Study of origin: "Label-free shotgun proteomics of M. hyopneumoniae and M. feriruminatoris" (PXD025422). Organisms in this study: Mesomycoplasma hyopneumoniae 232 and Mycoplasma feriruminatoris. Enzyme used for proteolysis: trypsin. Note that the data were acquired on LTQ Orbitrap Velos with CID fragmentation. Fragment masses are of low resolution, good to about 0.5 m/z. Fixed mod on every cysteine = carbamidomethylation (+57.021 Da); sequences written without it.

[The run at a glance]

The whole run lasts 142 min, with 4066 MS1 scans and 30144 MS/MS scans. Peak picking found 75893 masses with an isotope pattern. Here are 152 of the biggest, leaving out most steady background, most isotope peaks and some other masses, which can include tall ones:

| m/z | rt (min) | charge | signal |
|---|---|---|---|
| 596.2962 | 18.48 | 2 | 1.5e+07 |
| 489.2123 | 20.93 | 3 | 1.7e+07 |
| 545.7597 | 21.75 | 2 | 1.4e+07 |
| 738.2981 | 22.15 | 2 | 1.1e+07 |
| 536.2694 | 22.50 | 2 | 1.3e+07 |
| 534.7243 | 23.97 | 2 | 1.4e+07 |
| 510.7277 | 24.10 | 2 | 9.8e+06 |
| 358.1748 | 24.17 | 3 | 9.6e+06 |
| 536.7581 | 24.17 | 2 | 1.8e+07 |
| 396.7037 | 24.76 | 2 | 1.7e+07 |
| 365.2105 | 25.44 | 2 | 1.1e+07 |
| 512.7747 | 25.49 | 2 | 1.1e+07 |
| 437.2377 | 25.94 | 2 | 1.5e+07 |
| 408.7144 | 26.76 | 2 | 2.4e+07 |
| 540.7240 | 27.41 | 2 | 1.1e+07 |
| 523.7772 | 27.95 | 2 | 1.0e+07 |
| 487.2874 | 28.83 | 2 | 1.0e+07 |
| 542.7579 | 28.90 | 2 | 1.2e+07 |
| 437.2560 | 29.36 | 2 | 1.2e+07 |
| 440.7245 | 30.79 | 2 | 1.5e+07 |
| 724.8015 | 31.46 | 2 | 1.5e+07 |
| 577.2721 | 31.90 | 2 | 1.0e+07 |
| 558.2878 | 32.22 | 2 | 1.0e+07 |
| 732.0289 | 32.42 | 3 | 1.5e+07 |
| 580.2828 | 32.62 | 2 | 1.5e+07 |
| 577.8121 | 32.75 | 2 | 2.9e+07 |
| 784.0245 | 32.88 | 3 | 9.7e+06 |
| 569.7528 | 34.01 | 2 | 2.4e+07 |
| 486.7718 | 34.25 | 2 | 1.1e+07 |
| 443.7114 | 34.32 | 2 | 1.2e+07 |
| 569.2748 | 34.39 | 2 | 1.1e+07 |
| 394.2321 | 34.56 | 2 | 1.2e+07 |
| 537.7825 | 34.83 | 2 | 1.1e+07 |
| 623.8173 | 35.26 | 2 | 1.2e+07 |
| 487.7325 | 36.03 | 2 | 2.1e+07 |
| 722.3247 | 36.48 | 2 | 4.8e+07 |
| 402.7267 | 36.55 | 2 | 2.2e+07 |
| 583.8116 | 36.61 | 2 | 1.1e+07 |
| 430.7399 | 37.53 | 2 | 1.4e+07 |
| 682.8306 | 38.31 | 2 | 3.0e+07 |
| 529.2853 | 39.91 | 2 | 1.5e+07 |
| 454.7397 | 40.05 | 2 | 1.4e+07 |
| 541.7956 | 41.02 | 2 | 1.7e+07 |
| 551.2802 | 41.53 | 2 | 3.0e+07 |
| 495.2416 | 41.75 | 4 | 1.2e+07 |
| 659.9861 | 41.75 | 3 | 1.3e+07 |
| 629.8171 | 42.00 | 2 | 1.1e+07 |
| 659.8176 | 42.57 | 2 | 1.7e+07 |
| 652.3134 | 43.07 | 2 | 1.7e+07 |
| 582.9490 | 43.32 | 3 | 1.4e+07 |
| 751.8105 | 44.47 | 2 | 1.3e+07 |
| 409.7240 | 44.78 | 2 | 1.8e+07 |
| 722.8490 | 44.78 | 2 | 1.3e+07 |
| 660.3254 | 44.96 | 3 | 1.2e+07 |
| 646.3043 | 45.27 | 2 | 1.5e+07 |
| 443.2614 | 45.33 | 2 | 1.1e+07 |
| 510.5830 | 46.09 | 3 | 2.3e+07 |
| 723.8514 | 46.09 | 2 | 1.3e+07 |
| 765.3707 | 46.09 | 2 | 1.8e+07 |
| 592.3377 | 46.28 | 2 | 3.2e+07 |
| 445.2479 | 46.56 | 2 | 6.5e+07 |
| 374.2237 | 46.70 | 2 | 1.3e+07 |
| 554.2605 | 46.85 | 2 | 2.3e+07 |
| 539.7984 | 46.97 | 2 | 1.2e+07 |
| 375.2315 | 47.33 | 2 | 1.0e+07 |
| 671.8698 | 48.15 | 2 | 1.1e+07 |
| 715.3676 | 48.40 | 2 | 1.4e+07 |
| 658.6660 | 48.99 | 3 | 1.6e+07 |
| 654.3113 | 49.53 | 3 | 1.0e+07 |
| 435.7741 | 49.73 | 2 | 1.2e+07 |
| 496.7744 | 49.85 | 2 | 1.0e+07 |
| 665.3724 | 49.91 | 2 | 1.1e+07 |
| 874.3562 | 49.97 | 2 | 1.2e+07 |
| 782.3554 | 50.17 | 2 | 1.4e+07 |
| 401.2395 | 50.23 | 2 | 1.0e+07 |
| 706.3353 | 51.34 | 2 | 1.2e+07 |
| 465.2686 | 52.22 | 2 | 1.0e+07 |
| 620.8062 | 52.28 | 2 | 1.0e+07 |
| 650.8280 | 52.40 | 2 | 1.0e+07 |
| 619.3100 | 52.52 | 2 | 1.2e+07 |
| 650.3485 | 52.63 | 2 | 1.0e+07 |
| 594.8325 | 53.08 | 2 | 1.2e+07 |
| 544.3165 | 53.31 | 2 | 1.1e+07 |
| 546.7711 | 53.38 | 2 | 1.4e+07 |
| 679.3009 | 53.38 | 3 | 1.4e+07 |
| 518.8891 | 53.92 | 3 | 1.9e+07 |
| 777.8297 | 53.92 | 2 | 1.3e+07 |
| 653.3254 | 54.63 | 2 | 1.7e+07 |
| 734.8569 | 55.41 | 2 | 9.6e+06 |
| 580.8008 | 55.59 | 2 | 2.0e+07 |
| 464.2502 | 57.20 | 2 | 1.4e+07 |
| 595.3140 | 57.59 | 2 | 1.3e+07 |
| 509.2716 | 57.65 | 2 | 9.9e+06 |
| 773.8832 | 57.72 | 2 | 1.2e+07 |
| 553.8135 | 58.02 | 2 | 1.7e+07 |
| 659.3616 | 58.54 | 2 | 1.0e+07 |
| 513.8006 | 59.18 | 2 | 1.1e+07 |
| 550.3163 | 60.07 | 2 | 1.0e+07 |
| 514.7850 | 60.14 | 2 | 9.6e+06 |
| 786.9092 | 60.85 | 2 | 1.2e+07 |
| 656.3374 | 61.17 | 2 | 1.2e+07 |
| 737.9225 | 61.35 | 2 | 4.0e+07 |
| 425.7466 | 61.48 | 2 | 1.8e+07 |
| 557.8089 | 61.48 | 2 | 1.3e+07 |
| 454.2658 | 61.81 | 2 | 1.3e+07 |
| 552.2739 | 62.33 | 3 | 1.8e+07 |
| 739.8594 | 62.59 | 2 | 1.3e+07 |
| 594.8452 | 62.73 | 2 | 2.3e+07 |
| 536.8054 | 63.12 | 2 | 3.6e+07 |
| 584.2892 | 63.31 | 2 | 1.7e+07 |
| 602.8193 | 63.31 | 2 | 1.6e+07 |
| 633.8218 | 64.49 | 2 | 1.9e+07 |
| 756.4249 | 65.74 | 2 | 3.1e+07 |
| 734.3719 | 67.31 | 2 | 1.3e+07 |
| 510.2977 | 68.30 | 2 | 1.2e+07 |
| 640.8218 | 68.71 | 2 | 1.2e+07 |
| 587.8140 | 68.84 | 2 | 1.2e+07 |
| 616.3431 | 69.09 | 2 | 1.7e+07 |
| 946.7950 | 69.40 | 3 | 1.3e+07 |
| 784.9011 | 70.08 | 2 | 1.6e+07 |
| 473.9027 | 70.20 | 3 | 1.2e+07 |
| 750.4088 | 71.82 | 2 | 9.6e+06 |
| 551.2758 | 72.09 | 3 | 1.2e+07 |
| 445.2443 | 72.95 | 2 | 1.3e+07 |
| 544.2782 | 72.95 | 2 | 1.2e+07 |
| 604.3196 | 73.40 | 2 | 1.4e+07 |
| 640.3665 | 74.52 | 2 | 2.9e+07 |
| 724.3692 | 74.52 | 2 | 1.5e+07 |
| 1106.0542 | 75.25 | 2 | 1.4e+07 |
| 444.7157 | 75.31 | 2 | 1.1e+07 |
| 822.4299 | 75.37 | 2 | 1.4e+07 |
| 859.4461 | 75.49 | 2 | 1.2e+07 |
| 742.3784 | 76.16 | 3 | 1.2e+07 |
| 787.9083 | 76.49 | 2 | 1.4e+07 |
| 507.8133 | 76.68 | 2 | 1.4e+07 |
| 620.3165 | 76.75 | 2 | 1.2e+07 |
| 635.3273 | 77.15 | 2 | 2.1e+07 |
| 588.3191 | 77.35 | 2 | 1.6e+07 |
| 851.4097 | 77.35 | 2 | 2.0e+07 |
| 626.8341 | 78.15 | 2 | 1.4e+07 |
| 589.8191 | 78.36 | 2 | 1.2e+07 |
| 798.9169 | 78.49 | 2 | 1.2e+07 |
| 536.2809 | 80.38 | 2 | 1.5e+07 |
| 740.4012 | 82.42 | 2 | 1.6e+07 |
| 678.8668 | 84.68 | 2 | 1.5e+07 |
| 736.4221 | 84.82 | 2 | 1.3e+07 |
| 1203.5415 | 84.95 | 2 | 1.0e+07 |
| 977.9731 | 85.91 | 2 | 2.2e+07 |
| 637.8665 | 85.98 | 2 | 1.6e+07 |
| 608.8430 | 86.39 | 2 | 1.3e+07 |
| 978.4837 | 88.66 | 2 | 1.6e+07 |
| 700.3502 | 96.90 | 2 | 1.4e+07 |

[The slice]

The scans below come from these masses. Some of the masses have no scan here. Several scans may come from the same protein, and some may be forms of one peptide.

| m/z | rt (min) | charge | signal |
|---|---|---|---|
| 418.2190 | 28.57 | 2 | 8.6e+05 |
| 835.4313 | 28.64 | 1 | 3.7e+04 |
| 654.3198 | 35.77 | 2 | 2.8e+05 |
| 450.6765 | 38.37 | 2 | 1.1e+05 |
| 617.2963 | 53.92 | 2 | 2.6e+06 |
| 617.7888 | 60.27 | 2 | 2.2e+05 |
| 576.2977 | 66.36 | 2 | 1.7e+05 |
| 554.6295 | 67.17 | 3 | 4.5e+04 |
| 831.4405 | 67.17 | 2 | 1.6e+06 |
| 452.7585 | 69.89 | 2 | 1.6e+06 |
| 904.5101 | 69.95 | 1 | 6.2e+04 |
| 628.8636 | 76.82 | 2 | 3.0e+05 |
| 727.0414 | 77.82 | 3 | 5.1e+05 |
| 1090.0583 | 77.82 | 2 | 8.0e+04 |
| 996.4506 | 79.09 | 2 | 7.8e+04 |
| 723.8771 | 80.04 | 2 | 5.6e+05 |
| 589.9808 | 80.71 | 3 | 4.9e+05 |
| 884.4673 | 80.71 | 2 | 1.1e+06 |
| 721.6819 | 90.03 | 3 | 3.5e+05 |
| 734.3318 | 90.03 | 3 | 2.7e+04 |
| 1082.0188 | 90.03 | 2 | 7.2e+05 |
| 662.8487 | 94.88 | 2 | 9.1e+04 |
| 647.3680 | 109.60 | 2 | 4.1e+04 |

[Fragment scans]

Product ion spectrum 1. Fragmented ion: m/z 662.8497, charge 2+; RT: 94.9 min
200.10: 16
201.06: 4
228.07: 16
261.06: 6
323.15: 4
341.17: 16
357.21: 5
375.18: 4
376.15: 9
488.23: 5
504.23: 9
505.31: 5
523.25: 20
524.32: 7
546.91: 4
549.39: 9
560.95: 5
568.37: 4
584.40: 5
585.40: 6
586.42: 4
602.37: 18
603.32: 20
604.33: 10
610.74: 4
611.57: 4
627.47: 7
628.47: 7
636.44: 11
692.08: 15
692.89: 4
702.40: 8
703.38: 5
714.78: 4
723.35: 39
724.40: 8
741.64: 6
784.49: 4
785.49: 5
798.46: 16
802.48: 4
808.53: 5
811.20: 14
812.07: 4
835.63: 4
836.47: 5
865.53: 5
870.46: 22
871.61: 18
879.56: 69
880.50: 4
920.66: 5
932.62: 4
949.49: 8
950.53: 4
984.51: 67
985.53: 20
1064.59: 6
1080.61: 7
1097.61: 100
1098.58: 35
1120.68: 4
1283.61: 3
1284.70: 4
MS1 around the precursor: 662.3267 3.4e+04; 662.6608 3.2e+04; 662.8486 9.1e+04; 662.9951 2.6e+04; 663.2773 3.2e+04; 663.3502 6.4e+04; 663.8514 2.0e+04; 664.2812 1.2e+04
Identified fragments: 261.06 y2 +NK, 376.15 y3 +D, 523.25 y4 +F, 636.44 y5 +L, 723.35 y6 +S, 870.46 y7 +F, 984.51 y8 +N, 1097.61 y9 +I, 549.39 y9(2+), 228.07 b2 +NI, 341.17 b3 +I, 602.37 b5 +NF, 802.48 b7 +SL, 949.49 b8 +F, 1064.59 b9 +D, 1080.61 y9-NH3, 323.15 b3-H2O, 584.40 b5-H2O, 585.40 b5-NH3, 784.49 b7-H2O, 785.49 b7-NH3, 932.62 b8-NH3, 200.10 a2, 524.32 y4 isotope, 724.40 y6 isotope, 950.53 b8 isotope, 985.53 y8 isotope, 1098.58 y9 isotope
Assignment: NIINFSLFDNK
Conf.: 99%
Source protein: DNA polymerase III delta subunit-like C-terminal domain-containing protein (mhp376, Q600S8, Mesomycoplasma hyopneumoniae)

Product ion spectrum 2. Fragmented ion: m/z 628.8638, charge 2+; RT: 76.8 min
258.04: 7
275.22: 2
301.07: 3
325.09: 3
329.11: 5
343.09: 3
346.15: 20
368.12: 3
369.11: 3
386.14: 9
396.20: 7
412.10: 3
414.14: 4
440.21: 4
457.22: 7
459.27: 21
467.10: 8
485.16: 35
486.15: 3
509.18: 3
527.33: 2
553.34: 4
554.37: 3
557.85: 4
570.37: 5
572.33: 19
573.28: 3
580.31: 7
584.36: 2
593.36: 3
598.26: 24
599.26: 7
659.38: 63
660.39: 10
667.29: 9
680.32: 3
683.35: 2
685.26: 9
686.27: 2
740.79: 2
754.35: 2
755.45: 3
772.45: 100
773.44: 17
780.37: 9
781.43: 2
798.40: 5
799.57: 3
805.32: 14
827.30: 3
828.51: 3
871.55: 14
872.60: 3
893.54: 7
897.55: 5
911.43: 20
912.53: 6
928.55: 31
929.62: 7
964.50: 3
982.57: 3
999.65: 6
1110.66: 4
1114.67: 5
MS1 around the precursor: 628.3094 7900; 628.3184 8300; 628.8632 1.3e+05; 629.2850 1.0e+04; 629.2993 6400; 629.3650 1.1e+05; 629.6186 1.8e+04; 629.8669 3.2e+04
Identified fragments: 275.22 y2 +QK, 346.15 y3 +A, 459.27 y4 +L, 572.33 y5 +I, 659.38 y6 +S, 772.45 y7 +I, 871.55 y8 +V, 928.55 y9 +G, 999.65 y10 +A, 1114.67 y11 +D, 557.85 y11(2+), 593.36 y12(2+) +A, 258.04 b3 +AAD, 386.14 b5 +AG, 485.16 b6 +V, 598.26 b7 +I, 685.26 b8 +S, 798.40 b9 +I, 911.43 b10 +L, 1110.66 b12 +AQ, 754.35 y7-H2O, 755.45 y7-NH3, 368.12 b5-H2O, 467.10 b6-H2O, 580.31 b7-H2O, 667.29 b8-H2O, 780.37 b9-H2O, 893.54 b10-H2O, 964.50 b11-H2O, 301.07 a4, 457.22 a6, 486.15 b6 isotope, 573.28 y5 isotope, 599.26 b7 isotope, 660.39 y6 isotope, 686.27 b8 isotope, 773.44 y7 isotope, 781.43 b9-H2O isotope, 799.57 b9 isotope, 872.60 y8 isotope, 912.53 b10 isotope, 929.62 y9 isotope
Assignment: AADAGVISILAQK
Conf.: 99%
Source protein: Ascorbate-specific PTS system EIIC component (sgaT, Q5ZZY6, Mesomycoplasma hyopneumoniae)

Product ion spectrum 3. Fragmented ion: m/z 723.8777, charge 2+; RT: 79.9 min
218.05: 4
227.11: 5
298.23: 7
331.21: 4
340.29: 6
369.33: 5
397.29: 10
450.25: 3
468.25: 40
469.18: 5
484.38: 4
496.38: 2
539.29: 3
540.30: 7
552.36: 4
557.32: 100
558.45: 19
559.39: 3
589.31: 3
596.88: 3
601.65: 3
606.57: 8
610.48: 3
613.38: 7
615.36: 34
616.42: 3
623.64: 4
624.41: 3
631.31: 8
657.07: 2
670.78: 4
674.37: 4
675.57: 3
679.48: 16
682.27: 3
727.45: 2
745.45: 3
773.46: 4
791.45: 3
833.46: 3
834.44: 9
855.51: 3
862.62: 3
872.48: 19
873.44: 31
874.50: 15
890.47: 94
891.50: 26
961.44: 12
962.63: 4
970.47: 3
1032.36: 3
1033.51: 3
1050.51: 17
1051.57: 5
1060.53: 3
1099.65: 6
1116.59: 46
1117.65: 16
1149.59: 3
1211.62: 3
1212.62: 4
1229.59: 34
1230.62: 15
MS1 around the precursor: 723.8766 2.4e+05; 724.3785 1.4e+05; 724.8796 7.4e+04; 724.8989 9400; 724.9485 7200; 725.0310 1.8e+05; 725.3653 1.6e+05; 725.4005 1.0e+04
Identified fragments: 218.05 y2 +QA, 331.21 y3 +L, 557.32 y5 +PE, 834.44 y7 +NY, 1050.51 y9 +SE, 1149.59 y10 +V, 227.11 b2 +LI, 298.23 b3 +A, 397.29 b4 +V, 484.38 b5 +S, 613.38 b6 +E, 727.45 b7 +N, 890.47 b8 +Y, 1116.59 b10 +PE, 1229.59 b11 +L, 539.29 y5-H2O, 540.30 y5-NH3, 872.48 b8-H2O, 873.44 b8-NH3, 970.47 b9-NH3, 1099.65 b10-NH3, 1211.62 b11-H2O, 1212.62 b11-NH3, 369.33 a4, 558.45 y5 isotope, 874.50 b8-NH3 isotope, 891.50 b8 isotope, 1051.57 y9 isotope, 1117.65 b10 isotope, 1230.62 b11 isotope
Assignment: LIAVSENYPELQA
Conf.: 99%
Source protein: LemA family protein (mhp347, Q600V7, Mesomycoplasma hyopneumoniae)

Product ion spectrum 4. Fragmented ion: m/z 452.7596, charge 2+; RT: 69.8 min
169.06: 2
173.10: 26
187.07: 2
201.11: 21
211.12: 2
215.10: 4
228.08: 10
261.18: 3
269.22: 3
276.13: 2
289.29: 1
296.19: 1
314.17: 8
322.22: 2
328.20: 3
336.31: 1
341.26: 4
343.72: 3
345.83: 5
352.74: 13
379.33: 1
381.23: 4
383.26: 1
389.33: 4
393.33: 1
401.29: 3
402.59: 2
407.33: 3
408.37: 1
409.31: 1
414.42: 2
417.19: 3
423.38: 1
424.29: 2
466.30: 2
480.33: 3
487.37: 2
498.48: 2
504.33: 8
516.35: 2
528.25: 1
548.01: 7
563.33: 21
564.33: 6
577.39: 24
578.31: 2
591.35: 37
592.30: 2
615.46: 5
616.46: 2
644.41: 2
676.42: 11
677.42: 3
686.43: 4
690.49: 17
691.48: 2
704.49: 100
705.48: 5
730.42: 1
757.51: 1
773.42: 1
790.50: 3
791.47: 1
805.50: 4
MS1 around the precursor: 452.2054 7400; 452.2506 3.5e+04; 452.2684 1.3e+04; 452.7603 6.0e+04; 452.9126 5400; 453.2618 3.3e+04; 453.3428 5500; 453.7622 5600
Identified fragments: 389.33 y3 +ITR, 504.33 y4 +D, 591.35 y5 +S, 704.49 y6 +L, 352.74 y6(2+), 201.11 b2 +SI, 314.17 b3 +L, 401.29 b4 +S, 487.37 y4-NH3, 686.43 y6-H2O, 173.10 a2, 592.30 y5 isotope, 705.48 y6 isotope
Assignment: SILSDITR
Conf.: 99%
Source protein: LemA family protein (mhp347, Q600V7, Mesomycoplasma hyopneumoniae)

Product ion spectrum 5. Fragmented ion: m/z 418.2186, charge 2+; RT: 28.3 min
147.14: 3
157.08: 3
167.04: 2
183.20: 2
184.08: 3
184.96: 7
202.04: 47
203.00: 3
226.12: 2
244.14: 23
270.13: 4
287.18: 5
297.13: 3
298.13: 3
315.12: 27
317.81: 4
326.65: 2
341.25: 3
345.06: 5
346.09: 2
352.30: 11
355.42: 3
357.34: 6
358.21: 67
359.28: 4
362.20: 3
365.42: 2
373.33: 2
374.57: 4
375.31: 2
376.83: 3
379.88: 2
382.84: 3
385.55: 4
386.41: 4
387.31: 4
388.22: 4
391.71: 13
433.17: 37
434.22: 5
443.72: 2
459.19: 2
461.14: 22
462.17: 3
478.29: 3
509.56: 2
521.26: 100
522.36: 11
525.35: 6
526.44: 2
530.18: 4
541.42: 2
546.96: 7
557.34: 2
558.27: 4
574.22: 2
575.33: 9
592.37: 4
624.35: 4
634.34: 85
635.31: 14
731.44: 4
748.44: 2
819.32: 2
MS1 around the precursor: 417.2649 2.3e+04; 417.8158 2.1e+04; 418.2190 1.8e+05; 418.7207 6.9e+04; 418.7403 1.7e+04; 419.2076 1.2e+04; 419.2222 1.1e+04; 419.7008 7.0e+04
Identified fragments: 147.14 y1 +K, 244.14 y2 +P, 358.21 y3 +N, 521.26 y4 +Y, 634.34 y5 +L, 202.04 b2 +SN, 315.12 b3 +L, 478.29 b4 +Y, 592.37 b5 +N, 226.12 y2-H2O, 341.25 y3-NH3, 731.44 y6-NH3, 184.08 b2-H2O, 184.96 b2-NH3, 297.13 b3-H2O, 298.13 b3-NH3, 461.14 b4-NH3, 574.22 b5-H2O, 575.33 b5-NH3, 287.18 a3, 359.28 y3 isotope, 462.17 b4-NH3 isotope, 522.36 y4 isotope, 635.31 y5 isotope
Assignment: SNLYNPK
Conf.: 99%
Source protein: LemA family protein (mhp347, Q600V7, Mesomycoplasma hyopneumoniae)

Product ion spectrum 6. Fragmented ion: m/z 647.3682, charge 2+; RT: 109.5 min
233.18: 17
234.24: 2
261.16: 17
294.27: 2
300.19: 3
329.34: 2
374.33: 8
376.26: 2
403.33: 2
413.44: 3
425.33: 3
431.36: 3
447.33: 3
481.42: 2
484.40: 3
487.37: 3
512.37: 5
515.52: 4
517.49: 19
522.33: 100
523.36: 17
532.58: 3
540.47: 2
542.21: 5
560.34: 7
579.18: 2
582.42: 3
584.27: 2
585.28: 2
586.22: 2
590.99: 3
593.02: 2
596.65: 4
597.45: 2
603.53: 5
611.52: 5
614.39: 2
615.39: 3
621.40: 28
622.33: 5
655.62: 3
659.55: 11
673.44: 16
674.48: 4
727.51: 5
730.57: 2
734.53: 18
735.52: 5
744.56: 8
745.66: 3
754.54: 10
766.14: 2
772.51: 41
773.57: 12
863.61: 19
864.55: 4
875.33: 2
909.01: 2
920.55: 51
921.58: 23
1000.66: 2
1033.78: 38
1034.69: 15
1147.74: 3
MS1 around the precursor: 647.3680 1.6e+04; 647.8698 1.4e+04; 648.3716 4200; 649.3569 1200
Identified fragments: 294.27 y2 +FK, 425.33 y3 +M, 522.33 y4 +P, 621.40 y5 +V, 734.53 y6 +L, 863.61 y7 +E, 920.55 y8 +G, 1033.78 y9 +I, 517.49 y9(2+), 590.99 y10(2+) +F, 261.16 b2 +LF, 374.33 b3 +I, 431.36 b4 +G, 560.34 b5 +E, 673.44 b6 +L, 772.51 b7 +V, 1000.66 b9 +PM, 1147.74 b10 +F, 413.44 b4-H2O, 754.54 b7-H2O, 233.18 a2, 403.33 a4, 744.56 a7, 523.36 y4 isotope, 622.33 y5 isotope, 674.48 b6 isotope, 735.52 y6 isotope, 773.57 b7 isotope, 864.55 y7 isotope, 921.58 y8 isotope, 1034.69 y9 isotope
Assignment: LFIGELVPMFK
Conf.: 99%
Source protein: Ascorbate-specific PTS system EIIC component (sgaT, Q5ZZY6, Mesomycoplasma hyopneumoniae)

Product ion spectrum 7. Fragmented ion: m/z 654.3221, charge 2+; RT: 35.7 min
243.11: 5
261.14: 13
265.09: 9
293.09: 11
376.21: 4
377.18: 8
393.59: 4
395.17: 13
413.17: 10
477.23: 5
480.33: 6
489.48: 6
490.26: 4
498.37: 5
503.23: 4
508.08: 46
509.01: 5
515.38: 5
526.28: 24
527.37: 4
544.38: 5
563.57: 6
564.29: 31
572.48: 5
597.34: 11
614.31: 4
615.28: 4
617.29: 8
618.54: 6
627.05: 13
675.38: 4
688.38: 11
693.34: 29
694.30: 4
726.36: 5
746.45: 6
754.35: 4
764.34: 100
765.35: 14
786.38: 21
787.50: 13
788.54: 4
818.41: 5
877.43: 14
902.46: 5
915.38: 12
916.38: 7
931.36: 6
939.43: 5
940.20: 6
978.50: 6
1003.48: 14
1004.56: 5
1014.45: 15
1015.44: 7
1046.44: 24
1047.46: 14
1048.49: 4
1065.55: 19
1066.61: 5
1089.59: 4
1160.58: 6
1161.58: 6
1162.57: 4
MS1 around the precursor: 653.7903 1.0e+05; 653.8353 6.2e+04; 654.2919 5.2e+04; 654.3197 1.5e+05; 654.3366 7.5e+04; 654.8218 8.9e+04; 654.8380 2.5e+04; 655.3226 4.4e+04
Identified fragments: 477.23 y4, 564.29 y5 +S, 693.34 y6 +E, 764.34 y7 +A, 877.43 y8 +I, 978.50 y9 +T, 1065.55 y10 +S, 243.11 b2 +EI, 544.38 b5 +STI, 675.38 y6-H2O, 746.45 y7-H2O, 1160.58 y11-H2O, 413.17 b4-H2O, 526.28 b5-H2O, 597.34 b6-H2O, 726.36 b7-H2O, 527.37 b5-H2O isotope, 694.30 y6 isotope, 765.35 y7 isotope, 1066.61 y10 isotope
Assignment: EISTIAESENSK
Conf.: 99%
Source protein: DNA polymerase III delta subunit-like C-terminal domain-containing protein (mhp376, Q600S8, Mesomycoplasma hyopneumoniae)

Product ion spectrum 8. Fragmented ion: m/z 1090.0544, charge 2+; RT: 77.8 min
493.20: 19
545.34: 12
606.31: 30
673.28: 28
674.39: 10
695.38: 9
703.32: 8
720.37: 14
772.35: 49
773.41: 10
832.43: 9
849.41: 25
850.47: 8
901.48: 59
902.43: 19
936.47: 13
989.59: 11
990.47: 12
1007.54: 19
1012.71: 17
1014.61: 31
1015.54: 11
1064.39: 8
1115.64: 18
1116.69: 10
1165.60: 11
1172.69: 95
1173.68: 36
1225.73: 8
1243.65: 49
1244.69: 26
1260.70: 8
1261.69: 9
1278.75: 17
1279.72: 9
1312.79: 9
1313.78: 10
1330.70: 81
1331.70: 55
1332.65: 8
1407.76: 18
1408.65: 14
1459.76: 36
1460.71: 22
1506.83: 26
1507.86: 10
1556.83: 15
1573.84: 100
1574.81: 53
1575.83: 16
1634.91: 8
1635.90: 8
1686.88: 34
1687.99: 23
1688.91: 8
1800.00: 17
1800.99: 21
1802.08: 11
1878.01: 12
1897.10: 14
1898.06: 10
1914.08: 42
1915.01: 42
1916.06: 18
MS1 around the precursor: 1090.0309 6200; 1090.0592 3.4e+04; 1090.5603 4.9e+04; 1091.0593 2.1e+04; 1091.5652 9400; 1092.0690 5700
Identified fragments: 545.34 y4, 673.28 y5 +Q, 772.35 y6 +V, 901.48 y7 +E, 1014.61 y8 +I, 1115.64 y9 +T, 1172.69 y10 +G, 1243.65 y11 +A, 1330.70 y12 +S, 1459.76 y13 +E, 1573.84 y14 +N, 1686.88 y15 +I, 1800.00 y16 +L, 1914.08 y17 +N, 493.20 b4, 606.31 b5 +I, 720.37 b6 +N, 849.41 b7 +E, 936.47 b8 +S, 1007.54 b9 +A, 1064.39 b10 +G, 1165.60 b11 +T, 1278.75 b12 +I, 1407.76 b13 +E, 1506.83 b14 +V, 1634.91 b15 +Q, 1225.73 y11-H2O, 1312.79 y12-H2O, 1313.78 y12-NH3, 1556.83 y14-NH3, 1012.71 y18-H2O(2+), 703.32 b6-NH3, 832.43 b7-NH3, 989.59 b9-H2O, 990.47 b9-NH3, 1260.70 b12-H2O, 1261.69 b12-NH3, 674.39 y5 isotope, 773.41 y6 isotope, 850.47 b7 isotope, 902.43 y7 isotope, 1015.54 y8 isotope, 1116.69 y9 isotope, 1173.68 y10 isotope, 1244.69 y11 isotope, 1279.72 b12 isotope, 1331.70 y12 isotope, 1408.65 b13 isotope, 1460.71 y13 isotope, 1507.86 b14 isotope, 1574.81 y14 isotope, 1635.90 b15 isotope, 1687.99 y15 isotope, 1800.99 y16 isotope, 1915.01 y17 isotope
Assignment: HQNLINESAGTIEVQLEQR
Conf.: 99%
Source protein: LemA family protein (mhp347, Q600V7, Mesomycoplasma hyopneumoniae)

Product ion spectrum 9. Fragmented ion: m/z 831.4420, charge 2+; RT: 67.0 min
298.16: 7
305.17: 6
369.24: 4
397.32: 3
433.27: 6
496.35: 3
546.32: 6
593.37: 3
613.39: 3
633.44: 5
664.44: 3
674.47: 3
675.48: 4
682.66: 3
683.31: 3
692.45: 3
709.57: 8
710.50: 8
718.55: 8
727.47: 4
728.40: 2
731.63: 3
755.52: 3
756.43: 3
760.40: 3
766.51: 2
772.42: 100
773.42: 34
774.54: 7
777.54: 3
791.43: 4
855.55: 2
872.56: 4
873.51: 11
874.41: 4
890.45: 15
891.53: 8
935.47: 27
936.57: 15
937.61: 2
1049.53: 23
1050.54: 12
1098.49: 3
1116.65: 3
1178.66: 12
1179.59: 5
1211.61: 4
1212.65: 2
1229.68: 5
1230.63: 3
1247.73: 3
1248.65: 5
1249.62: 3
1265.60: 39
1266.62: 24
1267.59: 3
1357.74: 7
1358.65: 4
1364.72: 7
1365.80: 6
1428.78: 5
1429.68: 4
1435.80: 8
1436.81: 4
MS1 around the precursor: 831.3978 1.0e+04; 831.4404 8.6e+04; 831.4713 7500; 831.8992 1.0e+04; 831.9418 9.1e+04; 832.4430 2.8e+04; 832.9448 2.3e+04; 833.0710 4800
Relative to scan 3, this peptide measures about 215.13 Da heavier. The peaks in common include that scan's b3, b4, b6, b7, b8, b10 and b11. Shifted by that mass: that scan's y2 to 433.27 (y4 here), y3 to 546.32 (y5 here), y5 to 772.42 (y7 here), y7 to 1049.53 (y9 here), y9 to 1265.60 (y11 here).
Identified fragments: 305.17 y3 +ASK, 433.27 y4 +Q, 546.32 y5 +L, 675.48 y6 +E, 772.42 y7 +P, 935.47 y8 +Y, 1049.53 y9 +N, 1178.66 y10 +E, 1265.60 y11 +S, 633.44 y11(2+), 1364.72 y12 +V, 1435.80 y13 +A, 718.55 y13(2+), 298.16 b3 +LIA, 397.32 b4 +V, 613.39 b6 +SE, 727.47 b7 +N, 890.45 b8 +Y, 1116.65 b10 +PE, 1229.68 b11 +L, 1357.74 b12 +Q, 1428.78 b13 +A, 1248.65 y11-NH3, 872.56 b8-H2O, 873.51 b8-NH3, 1098.49 b10-H2O, 1211.61 b11-H2O, 369.24 a4, 709.57 y13-H2O(2+) or b7-H2O, 773.42 y7 isotope, 874.41 b8-NH3 isotope, 891.53 b8 isotope, 936.57 y8 isotope, 1050.54 y9 isotope, 1179.59 y10 isotope, 1230.63 b11 isotope, 1249.62 y11-NH3 isotope, 1266.62 y11 isotope, 1358.65 b12 isotope, 1365.80 y12 isotope, 1429.68 b13 isotope, 1436.81 y13 isotope
Assignment: LIAVSENYPELQASK
Conf.: 99%
Source protein: LemA family protein (mhp347, Q600V7, Mesomycoplasma hyopneumoniae)

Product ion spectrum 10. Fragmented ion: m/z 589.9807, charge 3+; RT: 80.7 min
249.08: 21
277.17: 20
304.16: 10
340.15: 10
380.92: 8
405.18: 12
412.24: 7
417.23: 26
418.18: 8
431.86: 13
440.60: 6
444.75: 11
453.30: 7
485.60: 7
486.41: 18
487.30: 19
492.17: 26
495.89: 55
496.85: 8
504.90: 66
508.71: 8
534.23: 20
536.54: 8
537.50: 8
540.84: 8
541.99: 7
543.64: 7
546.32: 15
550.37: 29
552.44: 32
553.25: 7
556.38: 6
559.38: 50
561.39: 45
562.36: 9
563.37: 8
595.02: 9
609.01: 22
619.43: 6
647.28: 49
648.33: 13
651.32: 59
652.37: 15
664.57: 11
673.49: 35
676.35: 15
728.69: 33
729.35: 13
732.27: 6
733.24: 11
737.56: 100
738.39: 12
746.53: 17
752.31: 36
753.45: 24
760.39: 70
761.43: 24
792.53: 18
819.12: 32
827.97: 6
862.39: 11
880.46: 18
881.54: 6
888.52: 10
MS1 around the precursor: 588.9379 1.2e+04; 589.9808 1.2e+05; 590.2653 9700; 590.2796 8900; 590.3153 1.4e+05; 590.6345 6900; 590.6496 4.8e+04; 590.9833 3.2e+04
Identified fragments: 304.16 y2 +ER, 417.23 y3 +L, 651.32 y5 +AY, 752.31 y6 +T, 880.46 y7 +Q, 440.60 y7(2+), 504.90 y8(2+) +Q, 561.39 y9(2+) +I, 746.53 y12(2+) +QEL, 827.97 y13(2+) +Y, 277.17 b2 +IY, 405.18 b3 +Q, 534.23 b4 +E, 647.28 b5 +L, 760.39 b6 +I, 888.52 b7 +Q, 444.75 b7(2+), 508.71 b8(2+) +Q, 559.38 b9(2+) +T, 595.02 b10(2+) +A, 676.35 b11(2+) +Y, 550.37 b9-H2O(2+), 249.08 a2, 418.18 y3 isotope, 648.33 b5 isotope, 652.37 y5 isotope, 761.43 b6 isotope, 881.54 y7 isotope
Assignment: IYQELIQQTAYLER
Conf.: 99%
Source protein: LemA family protein (mhp347, Q600V7, Mesomycoplasma hyopneumoniae)

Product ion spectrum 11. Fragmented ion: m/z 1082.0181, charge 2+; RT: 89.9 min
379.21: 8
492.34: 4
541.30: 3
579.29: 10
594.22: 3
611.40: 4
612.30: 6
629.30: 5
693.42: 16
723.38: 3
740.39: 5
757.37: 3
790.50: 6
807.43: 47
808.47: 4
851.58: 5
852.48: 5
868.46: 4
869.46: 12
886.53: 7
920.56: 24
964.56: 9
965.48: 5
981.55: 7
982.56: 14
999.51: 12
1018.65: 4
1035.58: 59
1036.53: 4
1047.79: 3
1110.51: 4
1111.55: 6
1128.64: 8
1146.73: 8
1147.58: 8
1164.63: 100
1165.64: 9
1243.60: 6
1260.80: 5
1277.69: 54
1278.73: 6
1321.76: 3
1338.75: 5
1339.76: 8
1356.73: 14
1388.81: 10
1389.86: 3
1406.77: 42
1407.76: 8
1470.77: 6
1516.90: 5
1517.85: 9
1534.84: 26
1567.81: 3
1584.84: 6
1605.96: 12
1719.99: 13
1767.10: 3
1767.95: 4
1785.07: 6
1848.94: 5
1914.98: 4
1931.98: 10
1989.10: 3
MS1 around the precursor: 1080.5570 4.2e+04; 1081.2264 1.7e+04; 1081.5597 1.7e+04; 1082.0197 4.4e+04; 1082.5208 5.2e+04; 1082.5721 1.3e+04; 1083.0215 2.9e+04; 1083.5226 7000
Identified fragments: 379.21 y3 +FGR, 492.34 y4 +L, 579.29 y5 +S, 693.42 y6 +N, 807.43 y7 +N, 920.56 y8 +L, 1035.58 y9 +D, 1164.63 y10 +E, 1277.69 y11 +I, 1406.77 y12 +E, 1534.84 y13 +Q, 1605.96 y14 +A, 1719.99 y15 +N, 1848.94 y16 +E, 629.30 b6, 757.37 b7 +Q, 886.53 b8 +E, 999.51 b9 +I, 1128.64 b10 +E, 1243.60 b11 +D, 1356.73 b12 +L, 1470.77 b13 +N, 1584.84 b14 +N, 1785.07 b16 +SL, 1931.98 b17 +F, 1989.10 b18 +G, 790.50 y7-NH3, 1018.65 y9-NH3, 1147.58 y10-NH3, 1260.80 y11-NH3, 1388.81 y12-H2O, 1516.90 y13-H2O, 1517.85 y13-NH3, 851.58 y15-H2O(2+), 541.30 b5-NH3, 611.40 b6-H2O, 612.30 b6-NH3, 740.39 b7-NH3, 868.46 b8-H2O, 869.46 b8-NH3, 982.56 b9-NH3, 1110.51 b10-H2O, 1111.55 b10-NH3, 1338.75 b12-H2O, 1339.76 b12-NH3, 1567.81 b14-NH3, 1767.95 b16-NH3, 1914.98 b17-NH3, 808.47 y7 isotope, 1036.53 y9 isotope, 1165.64 y10 isotope, 1278.73 y11 isotope, 1389.86 y12-H2O isotope, 1407.76 y12 isotope
Assignment: SNIENAQEIEDLNNSLFGR
Conf.: 99%
Source protein: LemA family protein (mhp347, Q600V7, Mesomycoplasma hyopneumoniae)

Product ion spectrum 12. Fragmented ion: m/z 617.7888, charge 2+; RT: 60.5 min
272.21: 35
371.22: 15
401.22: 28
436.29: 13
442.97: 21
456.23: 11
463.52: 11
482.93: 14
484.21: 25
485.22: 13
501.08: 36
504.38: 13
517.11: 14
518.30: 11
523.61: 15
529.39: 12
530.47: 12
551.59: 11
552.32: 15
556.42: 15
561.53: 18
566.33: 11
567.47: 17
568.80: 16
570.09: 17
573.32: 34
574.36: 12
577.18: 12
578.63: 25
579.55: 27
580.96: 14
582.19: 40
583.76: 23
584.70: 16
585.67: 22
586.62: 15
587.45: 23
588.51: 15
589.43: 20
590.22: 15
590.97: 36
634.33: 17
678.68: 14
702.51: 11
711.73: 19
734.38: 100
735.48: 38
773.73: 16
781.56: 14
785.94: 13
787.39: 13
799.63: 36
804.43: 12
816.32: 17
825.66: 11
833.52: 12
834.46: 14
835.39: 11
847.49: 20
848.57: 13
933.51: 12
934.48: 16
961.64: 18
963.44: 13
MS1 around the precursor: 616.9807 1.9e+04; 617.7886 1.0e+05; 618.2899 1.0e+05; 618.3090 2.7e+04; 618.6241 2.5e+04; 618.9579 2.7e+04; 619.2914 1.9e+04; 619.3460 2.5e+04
Identified fragments: 272.21 y2 +PR, 401.22 y3 +E, 734.38 y6 +EGF, 847.49 y7 +I, 961.64 y8 +N, 834.46 b8, 963.44 b9 +E, 371.22 b4-NH3, 484.21 b5-NH3, 735.48 y6 isotope, 848.57 y7 isotope
Assignment: N(deam)SANIEGFEPR
Conf.: 90%
Runners-up: NSAN(deam)IEGFEPR (5%)
Too few site-determining ions to place the modification firmly.
Source protein: LemA family protein (mhp347, Q600V7, Mesomycoplasma hyopneumoniae)

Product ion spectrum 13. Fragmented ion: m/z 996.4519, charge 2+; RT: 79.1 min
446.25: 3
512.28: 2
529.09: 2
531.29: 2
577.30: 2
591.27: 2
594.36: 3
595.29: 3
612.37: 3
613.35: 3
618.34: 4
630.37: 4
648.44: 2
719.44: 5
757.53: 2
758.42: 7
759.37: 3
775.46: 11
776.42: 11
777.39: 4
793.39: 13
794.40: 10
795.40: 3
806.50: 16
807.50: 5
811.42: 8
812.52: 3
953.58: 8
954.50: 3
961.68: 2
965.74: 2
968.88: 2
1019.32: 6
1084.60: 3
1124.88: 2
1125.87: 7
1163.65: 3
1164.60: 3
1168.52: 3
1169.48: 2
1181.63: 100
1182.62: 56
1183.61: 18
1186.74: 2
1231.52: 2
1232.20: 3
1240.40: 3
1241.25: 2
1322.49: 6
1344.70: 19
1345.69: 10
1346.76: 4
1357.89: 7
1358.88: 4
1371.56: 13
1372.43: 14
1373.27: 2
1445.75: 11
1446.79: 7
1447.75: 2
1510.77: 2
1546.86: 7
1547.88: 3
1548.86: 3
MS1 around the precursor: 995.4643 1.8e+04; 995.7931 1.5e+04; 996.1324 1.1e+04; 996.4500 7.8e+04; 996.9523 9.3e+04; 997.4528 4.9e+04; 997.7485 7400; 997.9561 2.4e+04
Identified fragments: 531.29 y4, 618.34 y5 +S, 719.44 y6 +T, 806.50 y7 +S, 953.58 y8 +F, 1084.60 y9 +M, 1181.63 y10 +P, 1344.70 y11 +Y, 1445.75 y12 +T, 1546.86 y13 +T, 446.25 b4, 648.44 b6 +TT, 811.42 b7 +Y, 1186.74 b10 +PMF, 1163.65 y10-H2O, 1164.60 y10-NH3, 630.37 b6-H2O, 793.39 b7-H2O, 1168.52 b10-H2O, 807.50 y7 isotope, 812.52 b7 isotope, 954.50 y8 isotope, 1169.48 b10-H2O isotope, 1182.62 y10 isotope, 1345.69 y11 isotope, 1446.79 y12 isotope, 1547.88 y13 isotope
Assignment: SMNLTTYPMFSTSNQNR
Conf.: 99%
Source protein: LemA family protein (mhp347, Q600V7, Mesomycoplasma hyopneumoniae)

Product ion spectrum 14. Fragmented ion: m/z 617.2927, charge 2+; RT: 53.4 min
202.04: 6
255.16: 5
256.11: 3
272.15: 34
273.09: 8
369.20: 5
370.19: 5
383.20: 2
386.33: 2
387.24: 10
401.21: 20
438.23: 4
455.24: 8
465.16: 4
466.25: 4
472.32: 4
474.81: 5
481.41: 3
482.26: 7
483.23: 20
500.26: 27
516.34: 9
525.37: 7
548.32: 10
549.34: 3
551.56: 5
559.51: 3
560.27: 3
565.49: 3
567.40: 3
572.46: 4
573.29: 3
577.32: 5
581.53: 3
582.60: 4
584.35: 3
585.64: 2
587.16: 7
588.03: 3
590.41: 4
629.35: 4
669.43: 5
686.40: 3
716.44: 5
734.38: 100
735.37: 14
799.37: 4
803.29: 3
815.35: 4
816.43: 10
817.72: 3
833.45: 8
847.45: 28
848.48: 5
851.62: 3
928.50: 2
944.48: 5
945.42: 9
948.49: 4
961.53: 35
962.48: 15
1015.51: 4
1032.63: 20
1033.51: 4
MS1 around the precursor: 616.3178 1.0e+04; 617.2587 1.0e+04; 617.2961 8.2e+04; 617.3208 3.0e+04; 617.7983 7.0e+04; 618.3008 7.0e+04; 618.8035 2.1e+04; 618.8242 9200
Relative to scan 12, the neutral mass is about 0.99 Da lighter. The peaks in common include scan 12's y2, y3, y6, y7 and y8.
Identified fragments: 272.15 y2 +PR, 401.21 y3 +E, 548.32 y4 +F, 734.38 y6 +EG, 847.45 y7 +I, 961.53 y8 +N, 1032.63 y9 +A, 560.27 y10(2+) +S, 202.04 b2 +NS, 387.24 b4 +AN, 500.26 b5 +I, 629.35 b6 +E, 686.40 b7 +G, 833.45 b8 +F, 962.48 b9 +E, 383.20 y3-H2O, 716.44 y6-H2O, 1015.51 y9-NH3, 369.20 b4-H2O, 482.26 b5-H2O, 483.23 b5-NH3, 815.35 b8-H2O, 816.43 b8-NH3, 945.42 b9-NH3, 549.34 y4 isotope, 735.37 y6 isotope, 848.48 y7 isotope, 1033.51 y9 isotope
Assignment: NSANIEGFEPR
Conf.: 90%
Source protein: LemA family protein (mhp347, Q600V7, Mesomycoplasma hyopneumoniae)

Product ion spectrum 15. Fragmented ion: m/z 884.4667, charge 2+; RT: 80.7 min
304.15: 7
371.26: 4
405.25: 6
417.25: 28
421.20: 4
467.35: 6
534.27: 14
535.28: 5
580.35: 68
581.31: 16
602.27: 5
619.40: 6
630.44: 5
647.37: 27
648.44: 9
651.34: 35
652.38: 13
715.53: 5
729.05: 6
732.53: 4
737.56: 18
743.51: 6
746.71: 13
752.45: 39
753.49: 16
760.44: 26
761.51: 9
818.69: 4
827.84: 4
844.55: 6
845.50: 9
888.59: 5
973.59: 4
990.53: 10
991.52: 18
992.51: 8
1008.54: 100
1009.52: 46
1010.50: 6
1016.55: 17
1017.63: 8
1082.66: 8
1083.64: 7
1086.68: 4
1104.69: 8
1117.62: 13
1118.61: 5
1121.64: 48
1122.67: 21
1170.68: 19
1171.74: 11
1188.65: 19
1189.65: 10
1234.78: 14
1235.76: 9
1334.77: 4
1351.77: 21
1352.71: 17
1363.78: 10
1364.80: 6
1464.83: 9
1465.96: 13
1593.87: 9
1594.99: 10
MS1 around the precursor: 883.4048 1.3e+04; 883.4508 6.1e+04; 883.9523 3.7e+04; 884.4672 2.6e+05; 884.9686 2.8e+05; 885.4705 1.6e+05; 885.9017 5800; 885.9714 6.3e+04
Same neutral mass as scan 10, at another charge and at about the same time. Shared peaks include scan 10's b5, b6, b7, y2, y3, y5, y6 and y12(2+).
Identified fragments: 304.15 y2 +ER, 417.25 y3 +L, 580.35 y4 +Y, 651.34 y5 +A, 752.45 y6 +T, 1008.54 y8 +QQ, 1121.64 y9 +I, 1234.78 y10 +L, 1363.78 y11 +E, 746.71 y12(2+) +Q, 405.25 b3 +IYQ, 534.27 b4 +E, 647.37 b5 +L, 760.44 b6 +I, 888.59 b7 +Q, 1016.55 b8 +Q, 1117.62 b9 +T, 1188.65 b10 +A, 1351.77 b11 +Y, 1464.83 b12 +L, 1593.87 b13 +E, 990.53 y8-H2O, 991.52 y8-NH3, 1104.69 y9-NH3, 737.56 y12-H2O(2+), 630.44 b5-NH3, 743.51 b6-NH3, 1170.68 b10-H2O, 1334.77 b11-NH3, 619.40 a5, 732.53 a6, 535.28 b4 isotope, 581.31 y4 isotope, 648.44 b5 isotope, 652.38 y5 isotope, 753.49 y6 isotope, 761.51 b6 isotope, 992.51 y8-NH3 isotope, 1009.52 y8 isotope, 1017.63 b8 isotope, 1118.61 b9 isotope, 1122.67 y9 isotope, 1171.74 b10-H2O isotope, 1189.65 b10 isotope, 1235.76 y10 isotope, 1352.71 b11 isotope, 1364.80 y11 isotope, 1594.99 b13 isotope
Assignment: IYQELIQQTAYLER
Conf.: 99%
Source protein: LemA family protein (mhp347, Q600V7, Mesomycoplasma hyopneumoniae)

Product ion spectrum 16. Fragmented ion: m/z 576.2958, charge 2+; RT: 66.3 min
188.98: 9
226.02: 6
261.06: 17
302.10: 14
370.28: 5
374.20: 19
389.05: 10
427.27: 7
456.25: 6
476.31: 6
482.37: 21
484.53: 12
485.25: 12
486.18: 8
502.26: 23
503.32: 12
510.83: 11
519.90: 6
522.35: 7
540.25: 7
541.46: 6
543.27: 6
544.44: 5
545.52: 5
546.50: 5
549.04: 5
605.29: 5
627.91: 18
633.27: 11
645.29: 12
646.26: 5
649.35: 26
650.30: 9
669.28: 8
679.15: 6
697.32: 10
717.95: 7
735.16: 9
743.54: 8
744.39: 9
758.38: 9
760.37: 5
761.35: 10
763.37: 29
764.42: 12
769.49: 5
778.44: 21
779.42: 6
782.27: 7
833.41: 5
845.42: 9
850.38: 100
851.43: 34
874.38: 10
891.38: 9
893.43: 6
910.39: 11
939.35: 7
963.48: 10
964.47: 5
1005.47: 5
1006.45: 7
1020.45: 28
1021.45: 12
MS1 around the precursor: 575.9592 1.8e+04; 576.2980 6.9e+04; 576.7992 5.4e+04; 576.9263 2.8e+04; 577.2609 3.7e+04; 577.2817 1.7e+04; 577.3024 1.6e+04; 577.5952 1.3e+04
Identified fragments: 261.06 y2 +NK, 374.20 y3 +I, 502.26 y4 +Q, 649.35 y5 +F, 763.37 y6 +N, 850.38 y7 +S, 963.48 y8 +I, 482.37 y8(2+), 1020.45 y9 +G, 510.83 y9(2+), 188.98 b2 +MG, 302.10 b3 +I, 389.05 b4 +S, 650.30 b6 +NF, 778.44 b7 +Q, 891.38 b8 +I, 1005.47 b9 +N, 833.41 y7-NH3, 633.27 b6-NH3, 760.37 b7-H2O, 761.35 b7-NH3, 874.38 b8-NH3, 485.25 y4-NH3 or b5-H2O, 764.42 y6 isotope, 779.42 b7 isotope, 851.43 y7 isotope, 964.47 y8 isotope, 1021.45 y9 isotope
Assignment: MGISNFQINK
Conf.: 99%
Source protein: DNA polymerase III delta subunit-like C-terminal domain-containing protein (mhp376, Q600S8, Mesomycoplasma hyopneumoniae)

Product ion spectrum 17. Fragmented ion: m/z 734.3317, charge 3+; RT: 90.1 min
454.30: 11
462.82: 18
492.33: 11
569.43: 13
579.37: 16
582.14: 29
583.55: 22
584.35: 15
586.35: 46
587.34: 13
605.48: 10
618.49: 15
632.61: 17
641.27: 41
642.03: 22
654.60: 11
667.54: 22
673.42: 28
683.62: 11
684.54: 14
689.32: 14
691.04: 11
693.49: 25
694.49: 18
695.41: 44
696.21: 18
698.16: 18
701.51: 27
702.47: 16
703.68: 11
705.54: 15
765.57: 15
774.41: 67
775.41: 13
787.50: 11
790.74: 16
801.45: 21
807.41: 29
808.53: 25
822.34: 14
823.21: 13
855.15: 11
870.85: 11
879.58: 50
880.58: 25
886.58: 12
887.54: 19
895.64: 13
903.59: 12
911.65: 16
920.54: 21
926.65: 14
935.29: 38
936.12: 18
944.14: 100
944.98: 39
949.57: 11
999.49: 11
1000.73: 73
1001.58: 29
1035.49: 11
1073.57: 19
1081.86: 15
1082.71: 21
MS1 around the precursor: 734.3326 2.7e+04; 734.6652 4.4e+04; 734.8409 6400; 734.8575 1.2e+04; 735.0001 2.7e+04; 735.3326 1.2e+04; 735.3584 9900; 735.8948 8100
Identified fragments: none made
Assignment: none found

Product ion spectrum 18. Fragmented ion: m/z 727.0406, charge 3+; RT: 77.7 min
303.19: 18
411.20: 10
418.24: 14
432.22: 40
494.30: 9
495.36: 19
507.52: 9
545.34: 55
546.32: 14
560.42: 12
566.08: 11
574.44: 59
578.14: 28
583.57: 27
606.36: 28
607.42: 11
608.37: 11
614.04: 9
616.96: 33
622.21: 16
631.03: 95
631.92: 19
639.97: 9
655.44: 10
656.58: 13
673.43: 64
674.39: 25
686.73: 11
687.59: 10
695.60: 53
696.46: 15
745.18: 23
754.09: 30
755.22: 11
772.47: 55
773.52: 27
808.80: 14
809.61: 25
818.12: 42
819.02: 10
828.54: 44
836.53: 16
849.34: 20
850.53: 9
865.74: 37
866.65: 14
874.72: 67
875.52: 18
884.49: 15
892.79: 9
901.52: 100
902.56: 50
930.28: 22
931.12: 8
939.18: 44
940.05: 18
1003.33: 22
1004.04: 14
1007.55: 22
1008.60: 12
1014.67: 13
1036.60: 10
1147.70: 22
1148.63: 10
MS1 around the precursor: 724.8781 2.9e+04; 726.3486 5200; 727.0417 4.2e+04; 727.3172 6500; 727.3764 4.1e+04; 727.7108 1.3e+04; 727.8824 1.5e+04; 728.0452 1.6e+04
The same neutral mass as scan 8, at another charge and at about the same time. The peaks in common include scan 8's b5, b9, y4, y5, y6, y7 and y8.
Identified fragments: 303.19 y2 +QR, 432.22 y3 +E, 545.34 y4 +L, 673.43 y5 +Q, 772.47 y6 +V, 901.52 y7 +E, 1014.67 y8 +I, 606.36 b5, 1007.55 b9, 583.57 b11(2+) +GT, 639.97 b12(2+) +I, 754.09 b14(2+) +EV, 818.12 b15(2+) +Q, 874.72 b16(2+) +L, 939.18 b17(2+) +E, 1003.33 b18(2+) +Q, 884.49 y7-NH3, 495.36 b9-H2O(2+), 574.44 b11-H2O(2+), 631.03 b12-H2O(2+), 695.60 b13-H2O(2+), 546.32 y4 isotope, 607.42 b5 isotope, 674.39 y5 isotope, 773.52 y6 isotope, 902.56 y7 isotope, 1008.60 b9 isotope
Assignment: HQNLINESAGTIEVQLEQR
Conf.: 99%
Source protein: LemA family protein (mhp347, Q600V7, Mesomycoplasma hyopneumoniae)

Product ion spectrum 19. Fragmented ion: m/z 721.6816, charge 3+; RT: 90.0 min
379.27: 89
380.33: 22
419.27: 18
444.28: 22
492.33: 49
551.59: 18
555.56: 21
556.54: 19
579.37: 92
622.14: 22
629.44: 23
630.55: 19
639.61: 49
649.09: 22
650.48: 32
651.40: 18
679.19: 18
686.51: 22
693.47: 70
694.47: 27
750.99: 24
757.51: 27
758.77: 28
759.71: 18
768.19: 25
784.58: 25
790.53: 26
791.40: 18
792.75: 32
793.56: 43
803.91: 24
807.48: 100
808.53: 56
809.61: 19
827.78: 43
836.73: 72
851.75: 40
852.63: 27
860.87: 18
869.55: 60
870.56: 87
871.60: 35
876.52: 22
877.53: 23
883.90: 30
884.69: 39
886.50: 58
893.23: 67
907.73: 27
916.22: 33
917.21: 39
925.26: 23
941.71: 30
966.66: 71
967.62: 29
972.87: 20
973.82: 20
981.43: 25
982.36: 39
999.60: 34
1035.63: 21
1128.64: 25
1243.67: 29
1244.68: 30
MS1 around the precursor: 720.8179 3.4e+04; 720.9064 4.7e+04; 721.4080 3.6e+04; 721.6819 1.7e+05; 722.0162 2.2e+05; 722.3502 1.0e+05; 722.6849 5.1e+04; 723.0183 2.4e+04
The same neutral mass as scan 11, at another charge and at about the same time. Recurring here: scan 11's b10, b11, y3, y4, y5, y6, y7 and y9.
Identified fragments: 379.27 y3 +FGR, 492.33 y4 +L, 579.37 y5 +S, 693.47 y6 +N, 807.48 y7 +N, 1035.63 y9 +DL, 639.61 y11(2+) +IE, 768.19 y13(2+) +QE, 925.26 y16(2+) +ENA, 444.28 b4, 629.44 b6 +NA, 757.51 b7 +Q, 886.50 b8 +E, 999.60 b9 +I, 1128.64 b10 +E, 1243.67 b11 +D, 679.19 b12(2+) +L, 792.75 b14(2+) +NN, 836.73 b15(2+) +S, 893.23 b16(2+) +L, 966.66 b17(2+) +F, 981.43 y17(2+) or b9-H2O, 380.33 y3 isotope, 694.47 y6 isotope, 808.53 y7 isotope
Assignment: SNIENAQEIEDLNNSLFGR
Conf.: 99%
Source protein: LemA family protein (mhp347, Q600V7, Mesomycoplasma hyopneumoniae)

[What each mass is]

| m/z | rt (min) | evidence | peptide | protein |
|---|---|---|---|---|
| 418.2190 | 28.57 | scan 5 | SNLYNPK | mhp347 |
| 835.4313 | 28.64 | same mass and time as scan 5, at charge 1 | SNLYNPK | mhp347 |
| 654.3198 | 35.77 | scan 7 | EISTIAESENSK | mhp376 |
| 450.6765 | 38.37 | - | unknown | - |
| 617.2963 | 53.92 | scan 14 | NSANIEGFEPR | mhp347 |
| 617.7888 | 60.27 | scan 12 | N(deam)SANIEGFEPR (site uncertain) | mhp347 |
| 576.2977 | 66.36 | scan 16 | MGISNFQINK | mhp376 |
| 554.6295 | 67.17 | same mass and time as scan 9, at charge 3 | LIAVSENYPELQASK | mhp347 |
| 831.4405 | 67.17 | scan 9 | LIAVSENYPELQASK | mhp347 |
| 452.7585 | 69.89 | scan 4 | SILSDITR | mhp347 |
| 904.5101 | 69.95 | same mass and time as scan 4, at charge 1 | SILSDITR | mhp347 |
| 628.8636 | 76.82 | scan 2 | AADAGVISILAQK | sgaT |
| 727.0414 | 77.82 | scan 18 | HQNLINESAGTIEVQLEQR | mhp347 |
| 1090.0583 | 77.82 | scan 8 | HQNLINESAGTIEVQLEQR | mhp347 |
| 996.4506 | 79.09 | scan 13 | SMNLTTYPMFSTSNQNR | mhp347 |
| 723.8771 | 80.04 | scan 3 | LIAVSENYPELQA | mhp347 |
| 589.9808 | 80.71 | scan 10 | IYQELIQQTAYLER | mhp347 |
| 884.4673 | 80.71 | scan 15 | IYQELIQQTAYLER | mhp347 |
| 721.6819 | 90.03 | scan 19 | SNIENAQEIEDLNNSLFGR | mhp347 |
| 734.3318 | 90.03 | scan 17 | unknown | - |
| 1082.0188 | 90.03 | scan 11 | SNIENAQEIEDLNNSLFGR | mhp347 |
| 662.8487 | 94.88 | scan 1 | NIINFSLFDNK | mhp376 |
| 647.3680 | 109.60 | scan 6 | LFIGELVPMFK | sgaT |

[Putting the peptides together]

- Scans 1, 7 and 16: 3 peptides of DNA polymerase III delta subunit-like C-terminal domain-containing protein (mhp376, Q600S8, Mesomycoplasma hyopneumoniae). These scans cover residues 15-26, 42-52 and 253-262 of its 309 residues.
- Scans 2 and 6: 2 peptides of Ascorbate-specific PTS system EIIC component (sgaT, Q5ZZY6, Mesomycoplasma hyopneumoniae). These scans cover residues 270-282 and 308-318 of its 504 residues.
- Scans 3, 4, 5, 8, 9, 10, 11, 12, 13, 14, 15, 18 and 19: 9 peptides of LemA family protein (mhp347, Q600V7, Mesomycoplasma hyopneumoniae). These scans cover residues 2-19, 62-80, 100-107, 113-160 and 191-207 of its 215 residues.